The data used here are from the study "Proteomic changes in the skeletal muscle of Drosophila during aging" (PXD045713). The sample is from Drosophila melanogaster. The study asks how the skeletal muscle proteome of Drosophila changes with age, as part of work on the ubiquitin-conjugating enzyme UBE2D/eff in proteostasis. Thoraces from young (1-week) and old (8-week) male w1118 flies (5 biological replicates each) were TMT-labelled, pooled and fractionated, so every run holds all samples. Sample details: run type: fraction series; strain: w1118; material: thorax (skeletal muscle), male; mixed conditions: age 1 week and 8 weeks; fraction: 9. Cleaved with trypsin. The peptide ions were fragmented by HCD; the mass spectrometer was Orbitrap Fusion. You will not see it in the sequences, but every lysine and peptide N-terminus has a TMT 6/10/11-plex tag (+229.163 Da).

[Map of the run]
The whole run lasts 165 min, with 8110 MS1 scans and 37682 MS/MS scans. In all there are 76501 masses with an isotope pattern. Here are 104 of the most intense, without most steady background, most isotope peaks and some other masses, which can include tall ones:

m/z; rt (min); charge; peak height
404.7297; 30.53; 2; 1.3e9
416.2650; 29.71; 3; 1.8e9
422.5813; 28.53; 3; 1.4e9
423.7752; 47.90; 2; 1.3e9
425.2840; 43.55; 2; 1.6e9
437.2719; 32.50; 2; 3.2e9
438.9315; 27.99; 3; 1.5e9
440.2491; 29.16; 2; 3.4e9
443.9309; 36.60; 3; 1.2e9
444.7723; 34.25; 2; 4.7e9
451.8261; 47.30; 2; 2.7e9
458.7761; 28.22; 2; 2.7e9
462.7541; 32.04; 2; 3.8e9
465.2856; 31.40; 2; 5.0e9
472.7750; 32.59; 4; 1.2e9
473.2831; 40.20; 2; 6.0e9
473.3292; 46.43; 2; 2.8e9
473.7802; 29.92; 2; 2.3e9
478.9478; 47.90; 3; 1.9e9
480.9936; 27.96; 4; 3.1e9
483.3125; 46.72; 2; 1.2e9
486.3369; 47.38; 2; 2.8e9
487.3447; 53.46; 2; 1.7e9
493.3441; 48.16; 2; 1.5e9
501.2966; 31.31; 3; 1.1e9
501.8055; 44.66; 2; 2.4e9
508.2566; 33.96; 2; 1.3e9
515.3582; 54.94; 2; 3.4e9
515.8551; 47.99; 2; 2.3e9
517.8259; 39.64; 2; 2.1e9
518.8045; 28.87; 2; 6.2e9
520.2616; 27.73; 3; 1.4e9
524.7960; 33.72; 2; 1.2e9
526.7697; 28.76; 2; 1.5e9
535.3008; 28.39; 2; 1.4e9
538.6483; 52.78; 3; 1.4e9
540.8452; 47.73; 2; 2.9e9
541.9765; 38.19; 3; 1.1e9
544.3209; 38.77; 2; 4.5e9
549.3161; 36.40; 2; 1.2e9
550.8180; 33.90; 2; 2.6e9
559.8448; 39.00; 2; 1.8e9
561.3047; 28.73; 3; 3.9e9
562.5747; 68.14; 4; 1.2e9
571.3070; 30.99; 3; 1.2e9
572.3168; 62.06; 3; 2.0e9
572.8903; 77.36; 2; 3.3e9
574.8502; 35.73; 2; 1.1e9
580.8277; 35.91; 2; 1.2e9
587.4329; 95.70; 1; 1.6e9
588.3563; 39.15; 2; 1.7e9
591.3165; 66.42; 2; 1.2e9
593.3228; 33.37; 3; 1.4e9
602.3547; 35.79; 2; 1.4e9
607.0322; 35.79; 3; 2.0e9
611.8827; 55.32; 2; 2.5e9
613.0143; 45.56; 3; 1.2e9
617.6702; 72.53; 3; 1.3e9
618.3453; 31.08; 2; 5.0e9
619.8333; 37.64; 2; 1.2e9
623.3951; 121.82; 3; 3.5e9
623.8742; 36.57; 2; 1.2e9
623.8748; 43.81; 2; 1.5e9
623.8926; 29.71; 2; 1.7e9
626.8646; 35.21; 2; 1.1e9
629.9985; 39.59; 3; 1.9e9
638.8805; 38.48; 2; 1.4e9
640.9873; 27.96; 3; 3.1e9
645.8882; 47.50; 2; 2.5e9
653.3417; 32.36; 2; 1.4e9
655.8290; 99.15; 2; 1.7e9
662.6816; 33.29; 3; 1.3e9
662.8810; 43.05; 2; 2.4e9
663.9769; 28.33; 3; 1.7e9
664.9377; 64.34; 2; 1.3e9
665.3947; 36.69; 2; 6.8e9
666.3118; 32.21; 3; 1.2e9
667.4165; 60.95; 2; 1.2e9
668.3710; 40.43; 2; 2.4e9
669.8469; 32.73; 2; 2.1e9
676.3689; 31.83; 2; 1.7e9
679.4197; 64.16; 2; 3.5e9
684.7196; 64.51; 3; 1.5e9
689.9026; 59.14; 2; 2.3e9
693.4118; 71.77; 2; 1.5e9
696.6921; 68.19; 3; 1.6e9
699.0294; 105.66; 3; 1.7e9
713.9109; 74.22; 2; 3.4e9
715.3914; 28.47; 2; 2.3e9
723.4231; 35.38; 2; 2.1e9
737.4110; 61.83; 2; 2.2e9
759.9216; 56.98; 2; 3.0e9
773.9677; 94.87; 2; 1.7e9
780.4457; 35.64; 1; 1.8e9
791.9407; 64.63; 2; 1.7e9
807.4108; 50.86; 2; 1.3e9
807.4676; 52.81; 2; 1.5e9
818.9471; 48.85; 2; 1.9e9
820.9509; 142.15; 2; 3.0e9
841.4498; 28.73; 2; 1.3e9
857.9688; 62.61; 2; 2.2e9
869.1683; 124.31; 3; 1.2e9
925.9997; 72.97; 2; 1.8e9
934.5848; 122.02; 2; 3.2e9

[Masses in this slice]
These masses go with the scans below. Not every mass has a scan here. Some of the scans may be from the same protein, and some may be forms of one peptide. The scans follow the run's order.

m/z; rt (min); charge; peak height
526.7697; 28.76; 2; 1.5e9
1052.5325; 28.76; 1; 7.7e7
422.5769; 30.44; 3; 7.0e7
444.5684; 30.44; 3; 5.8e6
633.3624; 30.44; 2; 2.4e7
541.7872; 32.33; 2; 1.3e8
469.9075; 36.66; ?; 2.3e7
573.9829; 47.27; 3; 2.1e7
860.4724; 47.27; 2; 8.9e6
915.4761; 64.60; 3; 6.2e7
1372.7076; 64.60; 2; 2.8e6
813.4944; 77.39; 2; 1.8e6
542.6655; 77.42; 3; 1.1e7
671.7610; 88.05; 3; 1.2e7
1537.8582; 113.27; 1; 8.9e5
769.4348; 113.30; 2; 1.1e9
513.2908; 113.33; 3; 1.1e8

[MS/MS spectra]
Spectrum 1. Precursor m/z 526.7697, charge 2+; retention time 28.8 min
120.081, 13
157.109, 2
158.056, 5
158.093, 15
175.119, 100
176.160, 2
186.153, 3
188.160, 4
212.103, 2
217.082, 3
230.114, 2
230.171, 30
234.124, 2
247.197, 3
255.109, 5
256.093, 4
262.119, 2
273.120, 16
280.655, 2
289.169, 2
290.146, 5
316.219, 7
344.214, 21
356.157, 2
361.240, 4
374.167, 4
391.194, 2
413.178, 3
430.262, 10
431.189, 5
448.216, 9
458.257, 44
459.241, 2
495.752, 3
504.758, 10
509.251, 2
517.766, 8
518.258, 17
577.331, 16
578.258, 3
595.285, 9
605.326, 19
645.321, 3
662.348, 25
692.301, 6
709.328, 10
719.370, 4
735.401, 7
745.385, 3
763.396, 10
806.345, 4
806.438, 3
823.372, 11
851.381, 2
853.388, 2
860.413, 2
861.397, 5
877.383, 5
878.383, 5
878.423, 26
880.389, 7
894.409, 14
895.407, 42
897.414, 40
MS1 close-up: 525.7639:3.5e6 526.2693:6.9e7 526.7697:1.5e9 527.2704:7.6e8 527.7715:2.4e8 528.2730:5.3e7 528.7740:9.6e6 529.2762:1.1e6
Interpreted peaks: 175.12 [y1]; 290.15 [y2]; 391.19 [y3]; 448.22 [y4]; 595.29 [y5]; 709.33 [y6]; 344.21 [b1]; 458.26 [b2]; 605.33 [b3]; 662.35 [b4]; 763.40 [b5]; 878.42 [b6]; 157.11 [y1-H2O]; 158.09 [y1-NH3]; 273.12 [y2-NH3]; 374.17 [y3-NH3]; 431.19 [y4-NH3]; 578.26 [y5-NH3]; 692.30 [y6-NH3]; 645.32 [b4-NH3]; 745.39 [b5-H2O]; 860.41 [b6-H2O]; 861.40 [b6-NH3]; 316.22 [a1]; 430.26 [a2]; 577.33 [a3]; 735.40 [a5]; 517.77 [prec-H2O 2+]; 518.26 [prec-NH3 2+]; 217.08 [TD internal]; 234.12 [NF-CO internal]; 262.12 [NF internal]; 120.08 [imm(F)]; 230.17 [whole tag]
Rank 1: NNFGTDR
Confidence: 99%
Next best: none found

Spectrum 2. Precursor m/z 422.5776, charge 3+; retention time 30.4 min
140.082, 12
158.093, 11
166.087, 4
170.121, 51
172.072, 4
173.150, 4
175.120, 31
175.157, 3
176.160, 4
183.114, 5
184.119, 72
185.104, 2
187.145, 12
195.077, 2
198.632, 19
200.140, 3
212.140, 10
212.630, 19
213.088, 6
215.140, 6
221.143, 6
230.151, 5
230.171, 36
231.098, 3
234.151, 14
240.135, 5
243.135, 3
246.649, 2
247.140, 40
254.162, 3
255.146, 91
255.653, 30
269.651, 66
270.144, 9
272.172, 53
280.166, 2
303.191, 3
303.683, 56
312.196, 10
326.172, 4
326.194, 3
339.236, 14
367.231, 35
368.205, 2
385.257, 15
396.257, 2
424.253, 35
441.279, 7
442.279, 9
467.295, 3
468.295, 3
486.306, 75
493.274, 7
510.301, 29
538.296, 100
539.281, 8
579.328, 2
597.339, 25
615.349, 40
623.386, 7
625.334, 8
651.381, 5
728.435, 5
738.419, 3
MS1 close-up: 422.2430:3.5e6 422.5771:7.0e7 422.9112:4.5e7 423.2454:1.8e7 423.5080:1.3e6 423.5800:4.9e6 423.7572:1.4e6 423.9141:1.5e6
Interpreted peaks: 175.12 [y1]; 272.17 [y2]; 385.26 [y3]; 486.31 [y4]; 615.35 [y5]; 728.44 [y6]; 367.23 [b1]; 184.12 [b1 2+]; 424.25 [b2]; 212.63 [b2 2+]; 538.30 [b3]; 269.65 [b3 2+]; 651.38 [b4]; 326.19 [b4 2+]; 158.09 [y1-NH3]; 254.16 [y2-H2O]; 255.15 [y2-NH3]; 468.30 [y4-H2O]; 597.34 [y5-H2O]; 339.24 [a1]; 396.26 [a2]; 510.30 [a3]; 623.39 [a4]; 172.07 [GN internal]; 187.15 [TL-CO internal]; 213.09 [ET-H2O internal]; 215.14 [TL internal]; 231.10 [ET internal]; 243.14 [IE internal]; 312.20 [TLP internal]; 230.17 [whole tag]
Rank 1: HGNIETLPR
Confidence: 99%
Next best: none found

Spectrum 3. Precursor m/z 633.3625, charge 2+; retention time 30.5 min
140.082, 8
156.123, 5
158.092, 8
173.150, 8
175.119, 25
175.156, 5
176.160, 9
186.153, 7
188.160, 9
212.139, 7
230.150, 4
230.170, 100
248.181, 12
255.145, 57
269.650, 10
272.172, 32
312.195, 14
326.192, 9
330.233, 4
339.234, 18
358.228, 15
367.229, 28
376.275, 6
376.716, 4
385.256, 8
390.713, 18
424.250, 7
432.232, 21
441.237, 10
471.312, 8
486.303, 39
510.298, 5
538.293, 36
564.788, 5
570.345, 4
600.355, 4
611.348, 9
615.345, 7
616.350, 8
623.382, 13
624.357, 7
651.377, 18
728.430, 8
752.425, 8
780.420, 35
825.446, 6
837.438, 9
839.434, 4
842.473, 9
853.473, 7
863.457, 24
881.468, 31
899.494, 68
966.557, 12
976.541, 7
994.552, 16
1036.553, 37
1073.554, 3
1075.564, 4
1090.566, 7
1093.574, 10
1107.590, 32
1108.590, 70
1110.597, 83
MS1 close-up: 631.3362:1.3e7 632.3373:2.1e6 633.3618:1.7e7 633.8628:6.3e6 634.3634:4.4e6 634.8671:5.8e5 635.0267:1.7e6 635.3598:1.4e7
The same neutral mass as scan 2, at another charge and at about the same time. Recurring here: that scan's b4, b4 2+, y1, y2, y3, y4, y5 and y6.
Interpreted peaks: 175.12 [y1]; 272.17 [y2]; 385.26 [y3]; 486.30 [y4]; 615.35 [y5]; 728.43 [y6]; 842.47 [y7]; 899.49 [y8]; 367.23 [b1]; 424.25 [b2]; 538.29 [b3]; 651.38 [b4]; 326.19 [b4 2+]; 780.42 [b5]; 390.71 [b5 2+]; 881.47 [b6]; 441.24 [b6 2+]; 994.55 [b7]; 158.09 [y1-NH3]; 255.15 [y2-NH3]; 825.45 [y7-NH3]; 863.46 [b6-H2O]; 432.23 [b6-H2O 2+]; 976.54 [b7-H2O]; 339.23 [a1]; 510.30 [a3]; 623.38 [a4]; 752.43 [a5]; 853.47 [a6]; 966.56 [a7]; 624.36 [prec-H2O 2+]; 230.17 [whole tag]
Rank 1: HGNIETLPR
Confidence: 99%
Next best: none found

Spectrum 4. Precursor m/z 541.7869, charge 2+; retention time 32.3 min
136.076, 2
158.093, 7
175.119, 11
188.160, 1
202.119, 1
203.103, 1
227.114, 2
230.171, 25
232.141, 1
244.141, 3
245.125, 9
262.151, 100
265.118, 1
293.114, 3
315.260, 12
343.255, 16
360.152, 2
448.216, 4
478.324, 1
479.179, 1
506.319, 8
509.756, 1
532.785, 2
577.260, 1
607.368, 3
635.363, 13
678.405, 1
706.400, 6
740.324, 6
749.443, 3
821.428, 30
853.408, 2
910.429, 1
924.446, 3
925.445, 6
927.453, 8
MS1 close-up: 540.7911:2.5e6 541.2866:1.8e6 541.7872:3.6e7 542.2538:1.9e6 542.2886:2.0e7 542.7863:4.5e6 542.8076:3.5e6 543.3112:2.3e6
Interpreted peaks: 175.12 [y1]; 262.15 [y2]; 448.22 [y4]; 577.26 [y5]; 740.32 [y6]; 343.26 [b1]; 506.32 [b2]; 635.36 [b3]; 706.40 [b4]; 821.43 [b5]; 158.09 [y1-NH3]; 244.14 [y2-H2O]; 245.13 [y2-NH3]; 360.15 [y3-NH3]; 315.26 [a1]; 478.32 [a2]; 607.37 [a3]; 678.41 [a4]; 532.79 [prec-H2O 2+]; 265.12 [YE-CO internal]; 293.11 [YE internal]; 479.18 [YEAD internal]; 136.08 [imm(Y)]; 230.17 [whole tag]
Rank 1: IYEADSR
Confidence: 99%
Next best: none found

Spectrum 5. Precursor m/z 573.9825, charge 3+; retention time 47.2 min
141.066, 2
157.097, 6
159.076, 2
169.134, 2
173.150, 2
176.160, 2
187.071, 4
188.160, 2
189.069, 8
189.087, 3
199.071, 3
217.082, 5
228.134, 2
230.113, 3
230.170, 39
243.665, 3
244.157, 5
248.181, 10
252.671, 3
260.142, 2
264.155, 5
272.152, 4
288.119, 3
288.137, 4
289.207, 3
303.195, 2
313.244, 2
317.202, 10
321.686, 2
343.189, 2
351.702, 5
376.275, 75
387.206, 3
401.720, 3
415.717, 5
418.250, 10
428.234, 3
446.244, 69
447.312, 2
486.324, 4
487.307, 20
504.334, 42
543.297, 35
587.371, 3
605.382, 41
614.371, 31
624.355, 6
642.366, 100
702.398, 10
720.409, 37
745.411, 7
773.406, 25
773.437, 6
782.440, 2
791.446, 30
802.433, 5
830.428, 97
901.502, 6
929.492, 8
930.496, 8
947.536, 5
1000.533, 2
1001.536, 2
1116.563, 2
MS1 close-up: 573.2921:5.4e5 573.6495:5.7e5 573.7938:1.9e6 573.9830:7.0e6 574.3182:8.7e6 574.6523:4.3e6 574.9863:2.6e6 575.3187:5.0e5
Interpreted peaks: 376.28 [y1]; 504.33 [y2]; 252.67 [y2 2+]; 605.38 [y3]; 303.20 [y3 2+]; 720.41 [y4]; 791.45 [y5]; 947.54 [y7]; 317.20 [b1]; 446.24 [b2]; 543.30 [b3]; 642.37 [b4]; 773.41 [b5]; 830.43 [b6]; 929.49 [b7]; 1000.53 [b8]; 486.32 [y2-H2O]; 487.31 [y2-NH3]; 244.16 [y2-NH3 2+]; 587.37 [y3-H2O]; 702.40 [y4-H2O]; 351.70 [y4-H2O 2+]; 773.44 [y5-H2O]; 428.23 [b2-H2O]; 624.36 [b4-H2O]; 289.21 [a1]; 418.25 [a2]; 614.37 [a4]; 745.41 [a5]; 802.43 [a6]; 901.50 [a7]; 157.10 [GV internal]; 159.08 [AD-CO internal]; 187.07 [AD internal]; 189.07 [MG internal]; 189.09 [DT-CO internal]; 199.07 [DT-H2O internal]; 217.08 [DT internal]; 228.13 [GVA internal]; 230.11 [TQ internal]; 288.12 [ADT internal]; 288.14 [VMG internal]; 387.21 [VMGV internal]; 230.17 [whole tag]; 930.50 [b7 iso1]; 1001.54 [b8 iso1]
Rank 1: SEPVMGVADTQK
Confidence: 99%
Next best: none found

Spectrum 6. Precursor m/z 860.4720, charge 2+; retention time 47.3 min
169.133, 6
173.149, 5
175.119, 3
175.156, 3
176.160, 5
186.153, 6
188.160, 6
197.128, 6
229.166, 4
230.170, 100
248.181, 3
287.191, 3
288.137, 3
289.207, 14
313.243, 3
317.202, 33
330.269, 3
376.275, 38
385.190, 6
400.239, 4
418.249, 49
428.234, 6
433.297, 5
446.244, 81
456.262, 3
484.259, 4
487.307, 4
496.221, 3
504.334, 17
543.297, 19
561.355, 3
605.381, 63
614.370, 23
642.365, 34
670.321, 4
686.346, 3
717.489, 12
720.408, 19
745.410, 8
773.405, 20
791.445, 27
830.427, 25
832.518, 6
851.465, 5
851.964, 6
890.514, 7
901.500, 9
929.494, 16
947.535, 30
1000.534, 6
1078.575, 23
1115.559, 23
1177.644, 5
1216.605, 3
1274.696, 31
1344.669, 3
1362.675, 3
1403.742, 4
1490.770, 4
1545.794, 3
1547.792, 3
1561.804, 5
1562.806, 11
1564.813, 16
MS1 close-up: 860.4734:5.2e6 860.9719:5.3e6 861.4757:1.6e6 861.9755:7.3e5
The same neutral mass as scan 5, at another charge and at about the same time. Shared peaks include that scan's b7, b8, y1, y2, y3, y4, y5 and y7.
Interpreted peaks: 376.28 [y1]; 504.33 [y2]; 605.38 [y3]; 720.41 [y4]; 791.45 [y5]; 890.51 [y6]; 947.54 [y7]; 1078.58 [y8]; 1177.64 [y9]; 1274.70 [y10]; 1403.74 [y11]; 317.20 [b1]; 446.24 [b2]; 543.30 [b3]; 642.37 [b4]; 773.41 [b5]; 830.43 [b6]; 929.49 [b7]; 1000.53 [b8]; 1115.56 [b9]; 1216.61 [b10]; 1344.67 [b11]; 487.31 [y2-NH3]; 428.23 [b2-H2O]; 289.21 [a1]; 418.25 [a2]; 614.37 [a4]; 745.41 [a5]; 901.50 [a7]; 851.47 [prec-H2O 2+]; 851.96 [prec-NH3 2+]; 169.13 [PV-CO internal]; 197.13 [PV internal]; 288.14 [VMG internal]; 385.19 [PVMG internal]; 484.26 [PVMGV internal]; 230.17 [whole tag]
Rank 1: SEPVMGVADTQK
Confidence: 99%
Next best: none found

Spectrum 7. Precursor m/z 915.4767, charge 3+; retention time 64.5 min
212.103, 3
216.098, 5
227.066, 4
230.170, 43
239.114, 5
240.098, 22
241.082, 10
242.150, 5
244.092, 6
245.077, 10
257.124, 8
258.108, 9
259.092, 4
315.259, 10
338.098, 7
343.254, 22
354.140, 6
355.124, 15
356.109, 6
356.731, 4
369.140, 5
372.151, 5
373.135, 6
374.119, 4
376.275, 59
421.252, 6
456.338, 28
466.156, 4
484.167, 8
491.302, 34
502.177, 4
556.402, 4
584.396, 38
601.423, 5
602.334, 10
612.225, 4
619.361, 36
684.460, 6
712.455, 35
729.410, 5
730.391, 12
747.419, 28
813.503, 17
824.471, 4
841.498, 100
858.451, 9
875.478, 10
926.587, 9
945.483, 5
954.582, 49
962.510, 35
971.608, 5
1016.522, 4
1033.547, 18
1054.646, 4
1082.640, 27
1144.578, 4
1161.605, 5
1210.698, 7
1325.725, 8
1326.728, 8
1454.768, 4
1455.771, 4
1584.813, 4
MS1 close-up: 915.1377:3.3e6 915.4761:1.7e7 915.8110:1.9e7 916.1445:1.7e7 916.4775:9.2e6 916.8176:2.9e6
Interpreted peaks: 376.28 [y1]; 491.30 [y2]; 619.36 [y3]; 747.42 [y4]; 875.48 [y5]; 962.51 [y6]; 1033.55 [y7]; 1161.61 [y8]; 343.25 [b1]; 456.34 [b2]; 584.40 [b3]; 712.46 [b4]; 841.50 [b5]; 954.58 [b6]; 1082.64 [b7]; 1210.70 [b8]; 1325.73 [b9]; 1454.77 [b10]; 602.33 [y3-NH3]; 729.41 [y4-H2O]; 730.39 [y4-NH3]; 858.45 [y5-NH3]; 945.48 [y6-NH3]; 1016.52 [y7-NH3]; 1144.58 [y8-NH3]; 824.47 [b5-NH3]; 315.26 [a1]; 556.40 [a3]; 684.46 [a4]; 813.50 [a5]; 926.59 [a6]; 1054.65 [a7]; 216.10 [SQ internal]; 227.07 [DE-H2O internal]; 240.10 [QE-H2O internal]; 241.08 [EE-H2O internal]; 242.15 [LQ internal]; 244.09 [QD internal]; 245.08 [DE internal]; 257.12 [QQ internal]; 258.11 [QE internal]; 259.09 [EE internal]; 355.12 [QDE-H2O internal]; 356.11 [DEE-H2O internal]; 372.15 [QQD internal]; 373.14 [QDE internal]; 374.12 [DEE internal]; 502.18 [QDEE internal]; 230.17 [whole tag]; 1326.73 [b9 iso1]; 1455.77 [b10 iso1]
Rank 1: ILQQEIQQDEEQASQQQDK
Confidence: 99%
Next best: none found

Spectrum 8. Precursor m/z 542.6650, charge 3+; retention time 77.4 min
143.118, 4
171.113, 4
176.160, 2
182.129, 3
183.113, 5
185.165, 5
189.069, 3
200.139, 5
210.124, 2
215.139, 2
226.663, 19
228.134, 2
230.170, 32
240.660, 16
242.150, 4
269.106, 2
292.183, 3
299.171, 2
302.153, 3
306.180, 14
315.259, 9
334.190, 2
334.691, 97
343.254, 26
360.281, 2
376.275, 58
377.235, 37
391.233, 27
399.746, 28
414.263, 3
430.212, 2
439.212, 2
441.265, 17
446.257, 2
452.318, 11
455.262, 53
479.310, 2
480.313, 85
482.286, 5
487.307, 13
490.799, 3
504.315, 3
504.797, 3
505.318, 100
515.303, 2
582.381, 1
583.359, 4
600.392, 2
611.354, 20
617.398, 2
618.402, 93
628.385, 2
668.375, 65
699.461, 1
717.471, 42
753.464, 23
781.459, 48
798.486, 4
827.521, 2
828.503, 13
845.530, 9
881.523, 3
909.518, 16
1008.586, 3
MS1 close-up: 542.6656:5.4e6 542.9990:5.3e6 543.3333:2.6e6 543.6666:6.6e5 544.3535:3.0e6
Interpreted peaks: 376.28 [y1]; 505.32 [y2]; 618.40 [y3]; 717.47 [y4]; 845.53 [y5]; 343.25 [b1]; 480.31 [b2]; 240.66 [b2 2+]; 611.35 [b3]; 306.18 [b3 2+]; 668.38 [b4]; 334.69 [b4 2+]; 781.46 [b5]; 391.23 [b5 2+]; 909.52 [b6]; 455.26 [b6 2+]; 1008.59 [b7]; 504.80 [b7 2+]; 487.31 [y2-H2O]; 600.39 [y3-H2O]; 699.46 [y4-H2O]; 827.52 [y5-H2O]; 828.50 [y5-NH3]; 414.26 [y5-H2O 2+]; 446.26 [b6-H2O 2+]; 315.26 [a1]; 452.32 [a2]; 583.36 [a3]; 753.46 [a5]; 881.52 [a6]; 143.12 [GL-CO internal]; 171.11 [GL internal]; 189.07 [MG internal]; 200.14 [QV-CO internal]; 228.13 [QV internal]; 242.15 [LQ internal]; 269.11 [HM internal]; 299.17 [GLQ internal]; 302.15 [MGL internal]; 430.21 [MGLQ internal]; 439.21 [HMGL internal]; 230.17 [whole tag]
Rank 1: LHMGLQVIEK
Confidence: 99%
Next best: none found

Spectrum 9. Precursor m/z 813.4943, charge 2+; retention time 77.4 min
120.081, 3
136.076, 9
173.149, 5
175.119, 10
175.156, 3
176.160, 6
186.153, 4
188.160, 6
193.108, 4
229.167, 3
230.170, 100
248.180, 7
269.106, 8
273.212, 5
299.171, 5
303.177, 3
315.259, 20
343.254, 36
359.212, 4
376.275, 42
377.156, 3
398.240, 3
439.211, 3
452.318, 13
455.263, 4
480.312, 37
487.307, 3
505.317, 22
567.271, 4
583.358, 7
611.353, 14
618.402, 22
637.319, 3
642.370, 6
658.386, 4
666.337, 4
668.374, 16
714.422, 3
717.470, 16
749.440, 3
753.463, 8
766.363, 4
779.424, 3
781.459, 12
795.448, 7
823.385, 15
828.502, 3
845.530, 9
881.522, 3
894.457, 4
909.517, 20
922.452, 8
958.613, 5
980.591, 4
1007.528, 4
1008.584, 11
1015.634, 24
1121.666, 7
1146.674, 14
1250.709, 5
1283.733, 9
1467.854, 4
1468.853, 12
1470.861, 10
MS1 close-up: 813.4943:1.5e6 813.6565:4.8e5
Same neutral mass as scan 8, in a different charge state and at about the same time. Shared peaks include scan 8's b6, b6 2+, b7, y1, y2, y3, y4 and y5.
Interpreted peaks: 376.28 [y1]; 505.32 [y2]; 618.40 [y3]; 717.47 [y4]; 845.53 [y5]; 958.61 [y6]; 1015.63 [y7]; 1146.67 [y8]; 1283.73 [y9]; 642.37 [y9 2+]; 343.25 [b1]; 480.31 [b2]; 611.35 [b3]; 668.37 [b4]; 781.46 [b5]; 909.52 [b6]; 455.26 [b6 2+]; 1008.58 [b7]; 1121.67 [b8]; 1250.71 [b9]; 487.31 [y2-H2O]; 828.50 [y5-NH3]; 315.26 [a1]; 452.32 [a2]; 583.36 [a3]; 753.46 [a5]; 881.52 [a6]; 980.59 [a7]; 269.11 [HM internal]; 299.17 [GLQ internal]; 398.24 [GLQV internal]; 439.21 [HMGL internal]; 230.17 [whole tag]
Rank 1: LHMGLQVIEK
Confidence: 99%
Next best: none found

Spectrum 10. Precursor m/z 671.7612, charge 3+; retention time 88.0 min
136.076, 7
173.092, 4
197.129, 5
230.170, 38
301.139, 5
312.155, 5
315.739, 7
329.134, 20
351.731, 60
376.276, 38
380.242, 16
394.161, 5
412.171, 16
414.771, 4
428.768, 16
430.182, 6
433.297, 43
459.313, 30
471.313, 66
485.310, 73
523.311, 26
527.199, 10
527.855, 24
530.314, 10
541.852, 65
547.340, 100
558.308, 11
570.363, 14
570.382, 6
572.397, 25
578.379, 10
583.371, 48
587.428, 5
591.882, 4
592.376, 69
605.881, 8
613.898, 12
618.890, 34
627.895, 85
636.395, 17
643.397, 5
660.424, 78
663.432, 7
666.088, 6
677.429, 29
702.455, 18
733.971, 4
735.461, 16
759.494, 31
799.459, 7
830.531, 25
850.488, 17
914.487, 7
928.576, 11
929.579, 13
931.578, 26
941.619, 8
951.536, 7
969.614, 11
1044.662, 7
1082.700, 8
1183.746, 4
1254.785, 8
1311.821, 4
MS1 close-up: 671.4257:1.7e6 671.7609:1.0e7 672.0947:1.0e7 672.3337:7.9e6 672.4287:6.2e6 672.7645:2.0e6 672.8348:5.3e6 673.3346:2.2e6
Interpreted peaks: 376.28 [y1]; 433.30 [y2]; 547.34 [y3]; 660.42 [y4]; 759.49 [y5]; 830.53 [y6]; 931.58 [y7]; 1044.66 [y8]; 1311.82 [y11]; 587.43 [b1]; 702.46 [b2]; 351.73 [b2 2+]; 380.24 [b3 2+]; 428.77 [b4 2+]; 969.61 [b5]; 485.31 [b5 2+]; 1082.70 [b6]; 541.85 [b6 2+]; 1183.75 [b7]; 592.38 [b7 2+]; 1254.79 [b8]; 627.90 [b8 2+]; 677.43 [b9 2+]; 733.97 [b10 2+]; 530.31 [y3-NH3]; 643.40 [y4-NH3]; 583.37 [b7-H2O 2+]; 618.89 [b8-H2O 2+]; 941.62 [a5]; 666.09 [prec-NH3 3+]; 173.09 [TA internal]; 230.17 [whole tag]
Rank 1: KDGPLLTAVINGK
Confidence: 99%
Next best: none found

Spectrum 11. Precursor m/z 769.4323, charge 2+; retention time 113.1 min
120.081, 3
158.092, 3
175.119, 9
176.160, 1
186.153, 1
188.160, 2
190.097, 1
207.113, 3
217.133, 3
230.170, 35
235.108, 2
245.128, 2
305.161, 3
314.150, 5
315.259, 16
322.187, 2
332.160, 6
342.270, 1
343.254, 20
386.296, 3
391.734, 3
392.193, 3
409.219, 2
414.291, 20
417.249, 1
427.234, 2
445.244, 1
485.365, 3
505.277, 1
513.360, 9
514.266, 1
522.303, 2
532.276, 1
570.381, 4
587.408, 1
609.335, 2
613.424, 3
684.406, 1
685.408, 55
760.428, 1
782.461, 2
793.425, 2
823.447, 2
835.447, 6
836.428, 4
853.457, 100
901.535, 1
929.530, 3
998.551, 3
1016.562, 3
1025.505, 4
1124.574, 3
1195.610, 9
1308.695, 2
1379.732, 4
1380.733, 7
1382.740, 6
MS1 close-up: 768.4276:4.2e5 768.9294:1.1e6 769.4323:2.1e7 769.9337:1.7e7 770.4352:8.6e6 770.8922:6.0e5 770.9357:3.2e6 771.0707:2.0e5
Interpreted peaks: 175.12 [y1]; 322.19 [y2]; 409.22 [y3]; 522.30 [y4]; 609.34 [y5]; 853.46 [y7]; 427.23 [y7 2+]; 1025.51 [y9]; 1124.57 [y10]; 1195.61 [y11]; 343.25 [b1]; 414.29 [b2]; 513.36 [b3]; 570.38 [b4]; 685.41 [b5]; 782.46 [b6]; 929.53 [b7]; 1016.56 [b8]; 158.09 [y1-NH3]; 305.16 [y2-NH3]; 392.19 [y3-NH3]; 505.28 [y4-NH3]; 835.45 [y7-H2O]; 836.43 [y7-NH3]; 998.55 [b8-H2O]; 315.26 [a1]; 386.30 [a2]; 485.37 [a3]; 901.54 [a7]; 760.43 [prec-H2O 2+]; 207.11 [FS-CO internal]; 217.13 [PF-CO internal]; 235.11 [FS internal]; 245.13 [PF internal]; 314.15 [PFS-H2O internal]; 332.16 [PFS internal]; 445.24 [PFSL internal]; 532.28 [PFSLS internal]; 120.08 [imm(F)]; 230.17 [whole tag]
Rank 1: IAVGDPFSLSFR
Confidence: 99%
Next best: none found

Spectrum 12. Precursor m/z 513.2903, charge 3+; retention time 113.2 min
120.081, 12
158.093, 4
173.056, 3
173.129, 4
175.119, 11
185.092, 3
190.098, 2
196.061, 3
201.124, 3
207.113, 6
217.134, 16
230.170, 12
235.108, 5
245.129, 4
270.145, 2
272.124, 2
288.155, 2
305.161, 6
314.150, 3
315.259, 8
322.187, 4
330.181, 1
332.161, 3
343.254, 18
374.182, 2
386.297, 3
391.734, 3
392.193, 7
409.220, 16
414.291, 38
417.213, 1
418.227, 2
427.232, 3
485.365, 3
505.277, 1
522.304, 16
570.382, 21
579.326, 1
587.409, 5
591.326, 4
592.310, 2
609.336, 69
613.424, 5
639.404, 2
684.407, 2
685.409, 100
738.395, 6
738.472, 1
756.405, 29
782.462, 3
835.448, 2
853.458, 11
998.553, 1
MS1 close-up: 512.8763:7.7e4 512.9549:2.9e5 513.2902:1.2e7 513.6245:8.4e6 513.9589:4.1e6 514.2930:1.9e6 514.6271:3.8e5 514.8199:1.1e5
Same neutral mass as scan 11, in a different charge state and at about the same time. The peaks in common include scan 11's b6, y1, y2, y3, y4, y5, y7 and y7 2+.
Interpreted peaks: 175.12 [y1]; 322.19 [y2]; 409.22 [y3]; 522.30 [y4]; 609.34 [y5]; 756.41 [y6]; 853.46 [y7]; 427.23 [y7 2+]; 343.25 [b1]; 414.29 [b2]; 570.38 [b4]; 685.41 [b5]; 782.46 [b6]; 158.09 [y1-NH3]; 305.16 [y2-NH3]; 392.19 [y3-NH3]; 505.28 [y4-NH3]; 591.33 [y5-H2O]; 592.31 [y5-NH3]; 738.40 [y6-H2O]; 835.45 [y7-H2O]; 418.23 [y7-H2O 2+]; 998.55 [b8-H2O]; 315.26 [a1]; 386.30 [a2]; 485.37 [a3]; 173.06 [GD internal]; 173.13 [SL-CO internal]; 201.12 [SL internal]; 207.11 [FS-CO internal]; 217.13 [PF-CO internal]; 235.11 [FS internal]; 245.13 [PF internal]; 270.15 [SLS-H2O internal]; 272.12 [VGD internal]; 288.16 [SLS internal]; 314.15 [PFS-H2O internal]; 332.16 [PFS internal]; 120.08 [imm(F)]; 230.17 [whole tag]
Rank 1: IAVGDPFSLSFR
Confidence: 99%
Next best: none found

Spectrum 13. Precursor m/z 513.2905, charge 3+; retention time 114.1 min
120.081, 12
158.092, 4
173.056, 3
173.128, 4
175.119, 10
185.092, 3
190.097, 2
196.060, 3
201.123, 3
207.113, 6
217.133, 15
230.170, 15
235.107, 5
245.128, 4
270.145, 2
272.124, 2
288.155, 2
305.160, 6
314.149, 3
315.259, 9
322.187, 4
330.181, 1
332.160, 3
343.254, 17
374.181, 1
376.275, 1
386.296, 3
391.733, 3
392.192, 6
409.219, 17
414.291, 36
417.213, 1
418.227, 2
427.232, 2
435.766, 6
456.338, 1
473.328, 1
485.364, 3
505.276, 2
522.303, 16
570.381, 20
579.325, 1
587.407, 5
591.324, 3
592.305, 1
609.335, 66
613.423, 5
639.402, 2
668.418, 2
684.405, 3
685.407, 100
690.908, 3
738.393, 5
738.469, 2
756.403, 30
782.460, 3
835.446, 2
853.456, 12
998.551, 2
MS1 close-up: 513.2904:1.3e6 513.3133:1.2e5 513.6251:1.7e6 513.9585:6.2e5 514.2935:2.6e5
Same neutral mass as scan 11, at another charge. Shared peaks include scan 11's b6, y1, y2, y3, y4, y5, y7 and y7 2+.
Interpreted peaks: 175.12 [y1]; 322.19 [y2]; 409.22 [y3]; 522.30 [y4]; 609.34 [y5]; 756.40 [y6]; 853.46 [y7]; 427.23 [y7 2+]; 343.25 [b1]; 414.29 [b2]; 570.38 [b4]; 685.41 [b5]; 782.46 [b6]; 158.09 [y1-NH3]; 305.16 [y2-NH3]; 392.19 [y3-NH3]; 505.28 [y4-NH3]; 591.32 [y5-H2O]; 592.31 [y5-NH3]; 738.39 [y6-H2O]; 835.45 [y7-H2O]; 418.23 [y7-H2O 2+]; 998.55 [b8-H2O]; 315.26 [a1]; 386.30 [a2]; 485.36 [a3]; 173.06 [GD internal]; 173.13 [SL-CO internal]; 201.12 [SL internal]; 207.11 [FS-CO internal]; 217.13 [PF-CO internal]; 235.11 [FS internal]; 245.13 [PF internal]; 270.15 [SLS-H2O internal]; 272.12 [VGD internal]; 288.16 [SLS internal]; 314.15 [PFS-H2O internal]; 332.16 [PFS internal]; 120.08 [imm(F)]; 230.17 [whole tag]
Rank 1: IAVGDPFSLSFR
Confidence: 99%
Next best: none found

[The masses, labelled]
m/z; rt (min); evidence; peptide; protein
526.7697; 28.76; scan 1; NNFGTDR; Strn-Mlck
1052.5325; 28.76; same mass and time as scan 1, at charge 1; NNFGTDR; Strn-Mlck
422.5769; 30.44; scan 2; HGNIETLPR; Strn-Mlck
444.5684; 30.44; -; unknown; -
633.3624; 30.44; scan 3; HGNIETLPR; Strn-Mlck
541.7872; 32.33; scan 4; IYEADSR; Strn-Mlck
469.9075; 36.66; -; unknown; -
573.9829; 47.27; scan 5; SEPVMGVADTQK; Strn-Mlck
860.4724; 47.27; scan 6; SEPVMGVADTQK; Strn-Mlck
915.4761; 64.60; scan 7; ILQQEIQQDEEQASQQQDK; Strn-Mlck
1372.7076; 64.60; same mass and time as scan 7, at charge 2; ILQQEIQQDEEQASQQQDK; Strn-Mlck
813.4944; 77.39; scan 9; LHMGLQVIEK; Strn-Mlck
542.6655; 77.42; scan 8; LHMGLQVIEK; Strn-Mlck
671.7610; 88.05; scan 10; KDGPLLTAVINGK; Strn-Mlck
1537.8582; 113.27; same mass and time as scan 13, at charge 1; IAVGDPFSLSFR; Strn-Mlck
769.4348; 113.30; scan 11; IAVGDPFSLSFR; Strn-Mlck
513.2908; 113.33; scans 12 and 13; IAVGDPFSLSFR; Strn-Mlck

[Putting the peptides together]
- Scans 1, 2, 3, 4, 5, 6, 7, 8, 9, 10, 11, 12 and 13: 8 peptides of Stretchin-Mlck, isoform U (Strn-Mlck, A0A0B4KG35). These scans cover residues 1101-1110, 1375-1386, 1526-1544, 3453-3465, 6109-6120, 6174-6180, 6418-6424 and 6772-6780 of its 8255 residues.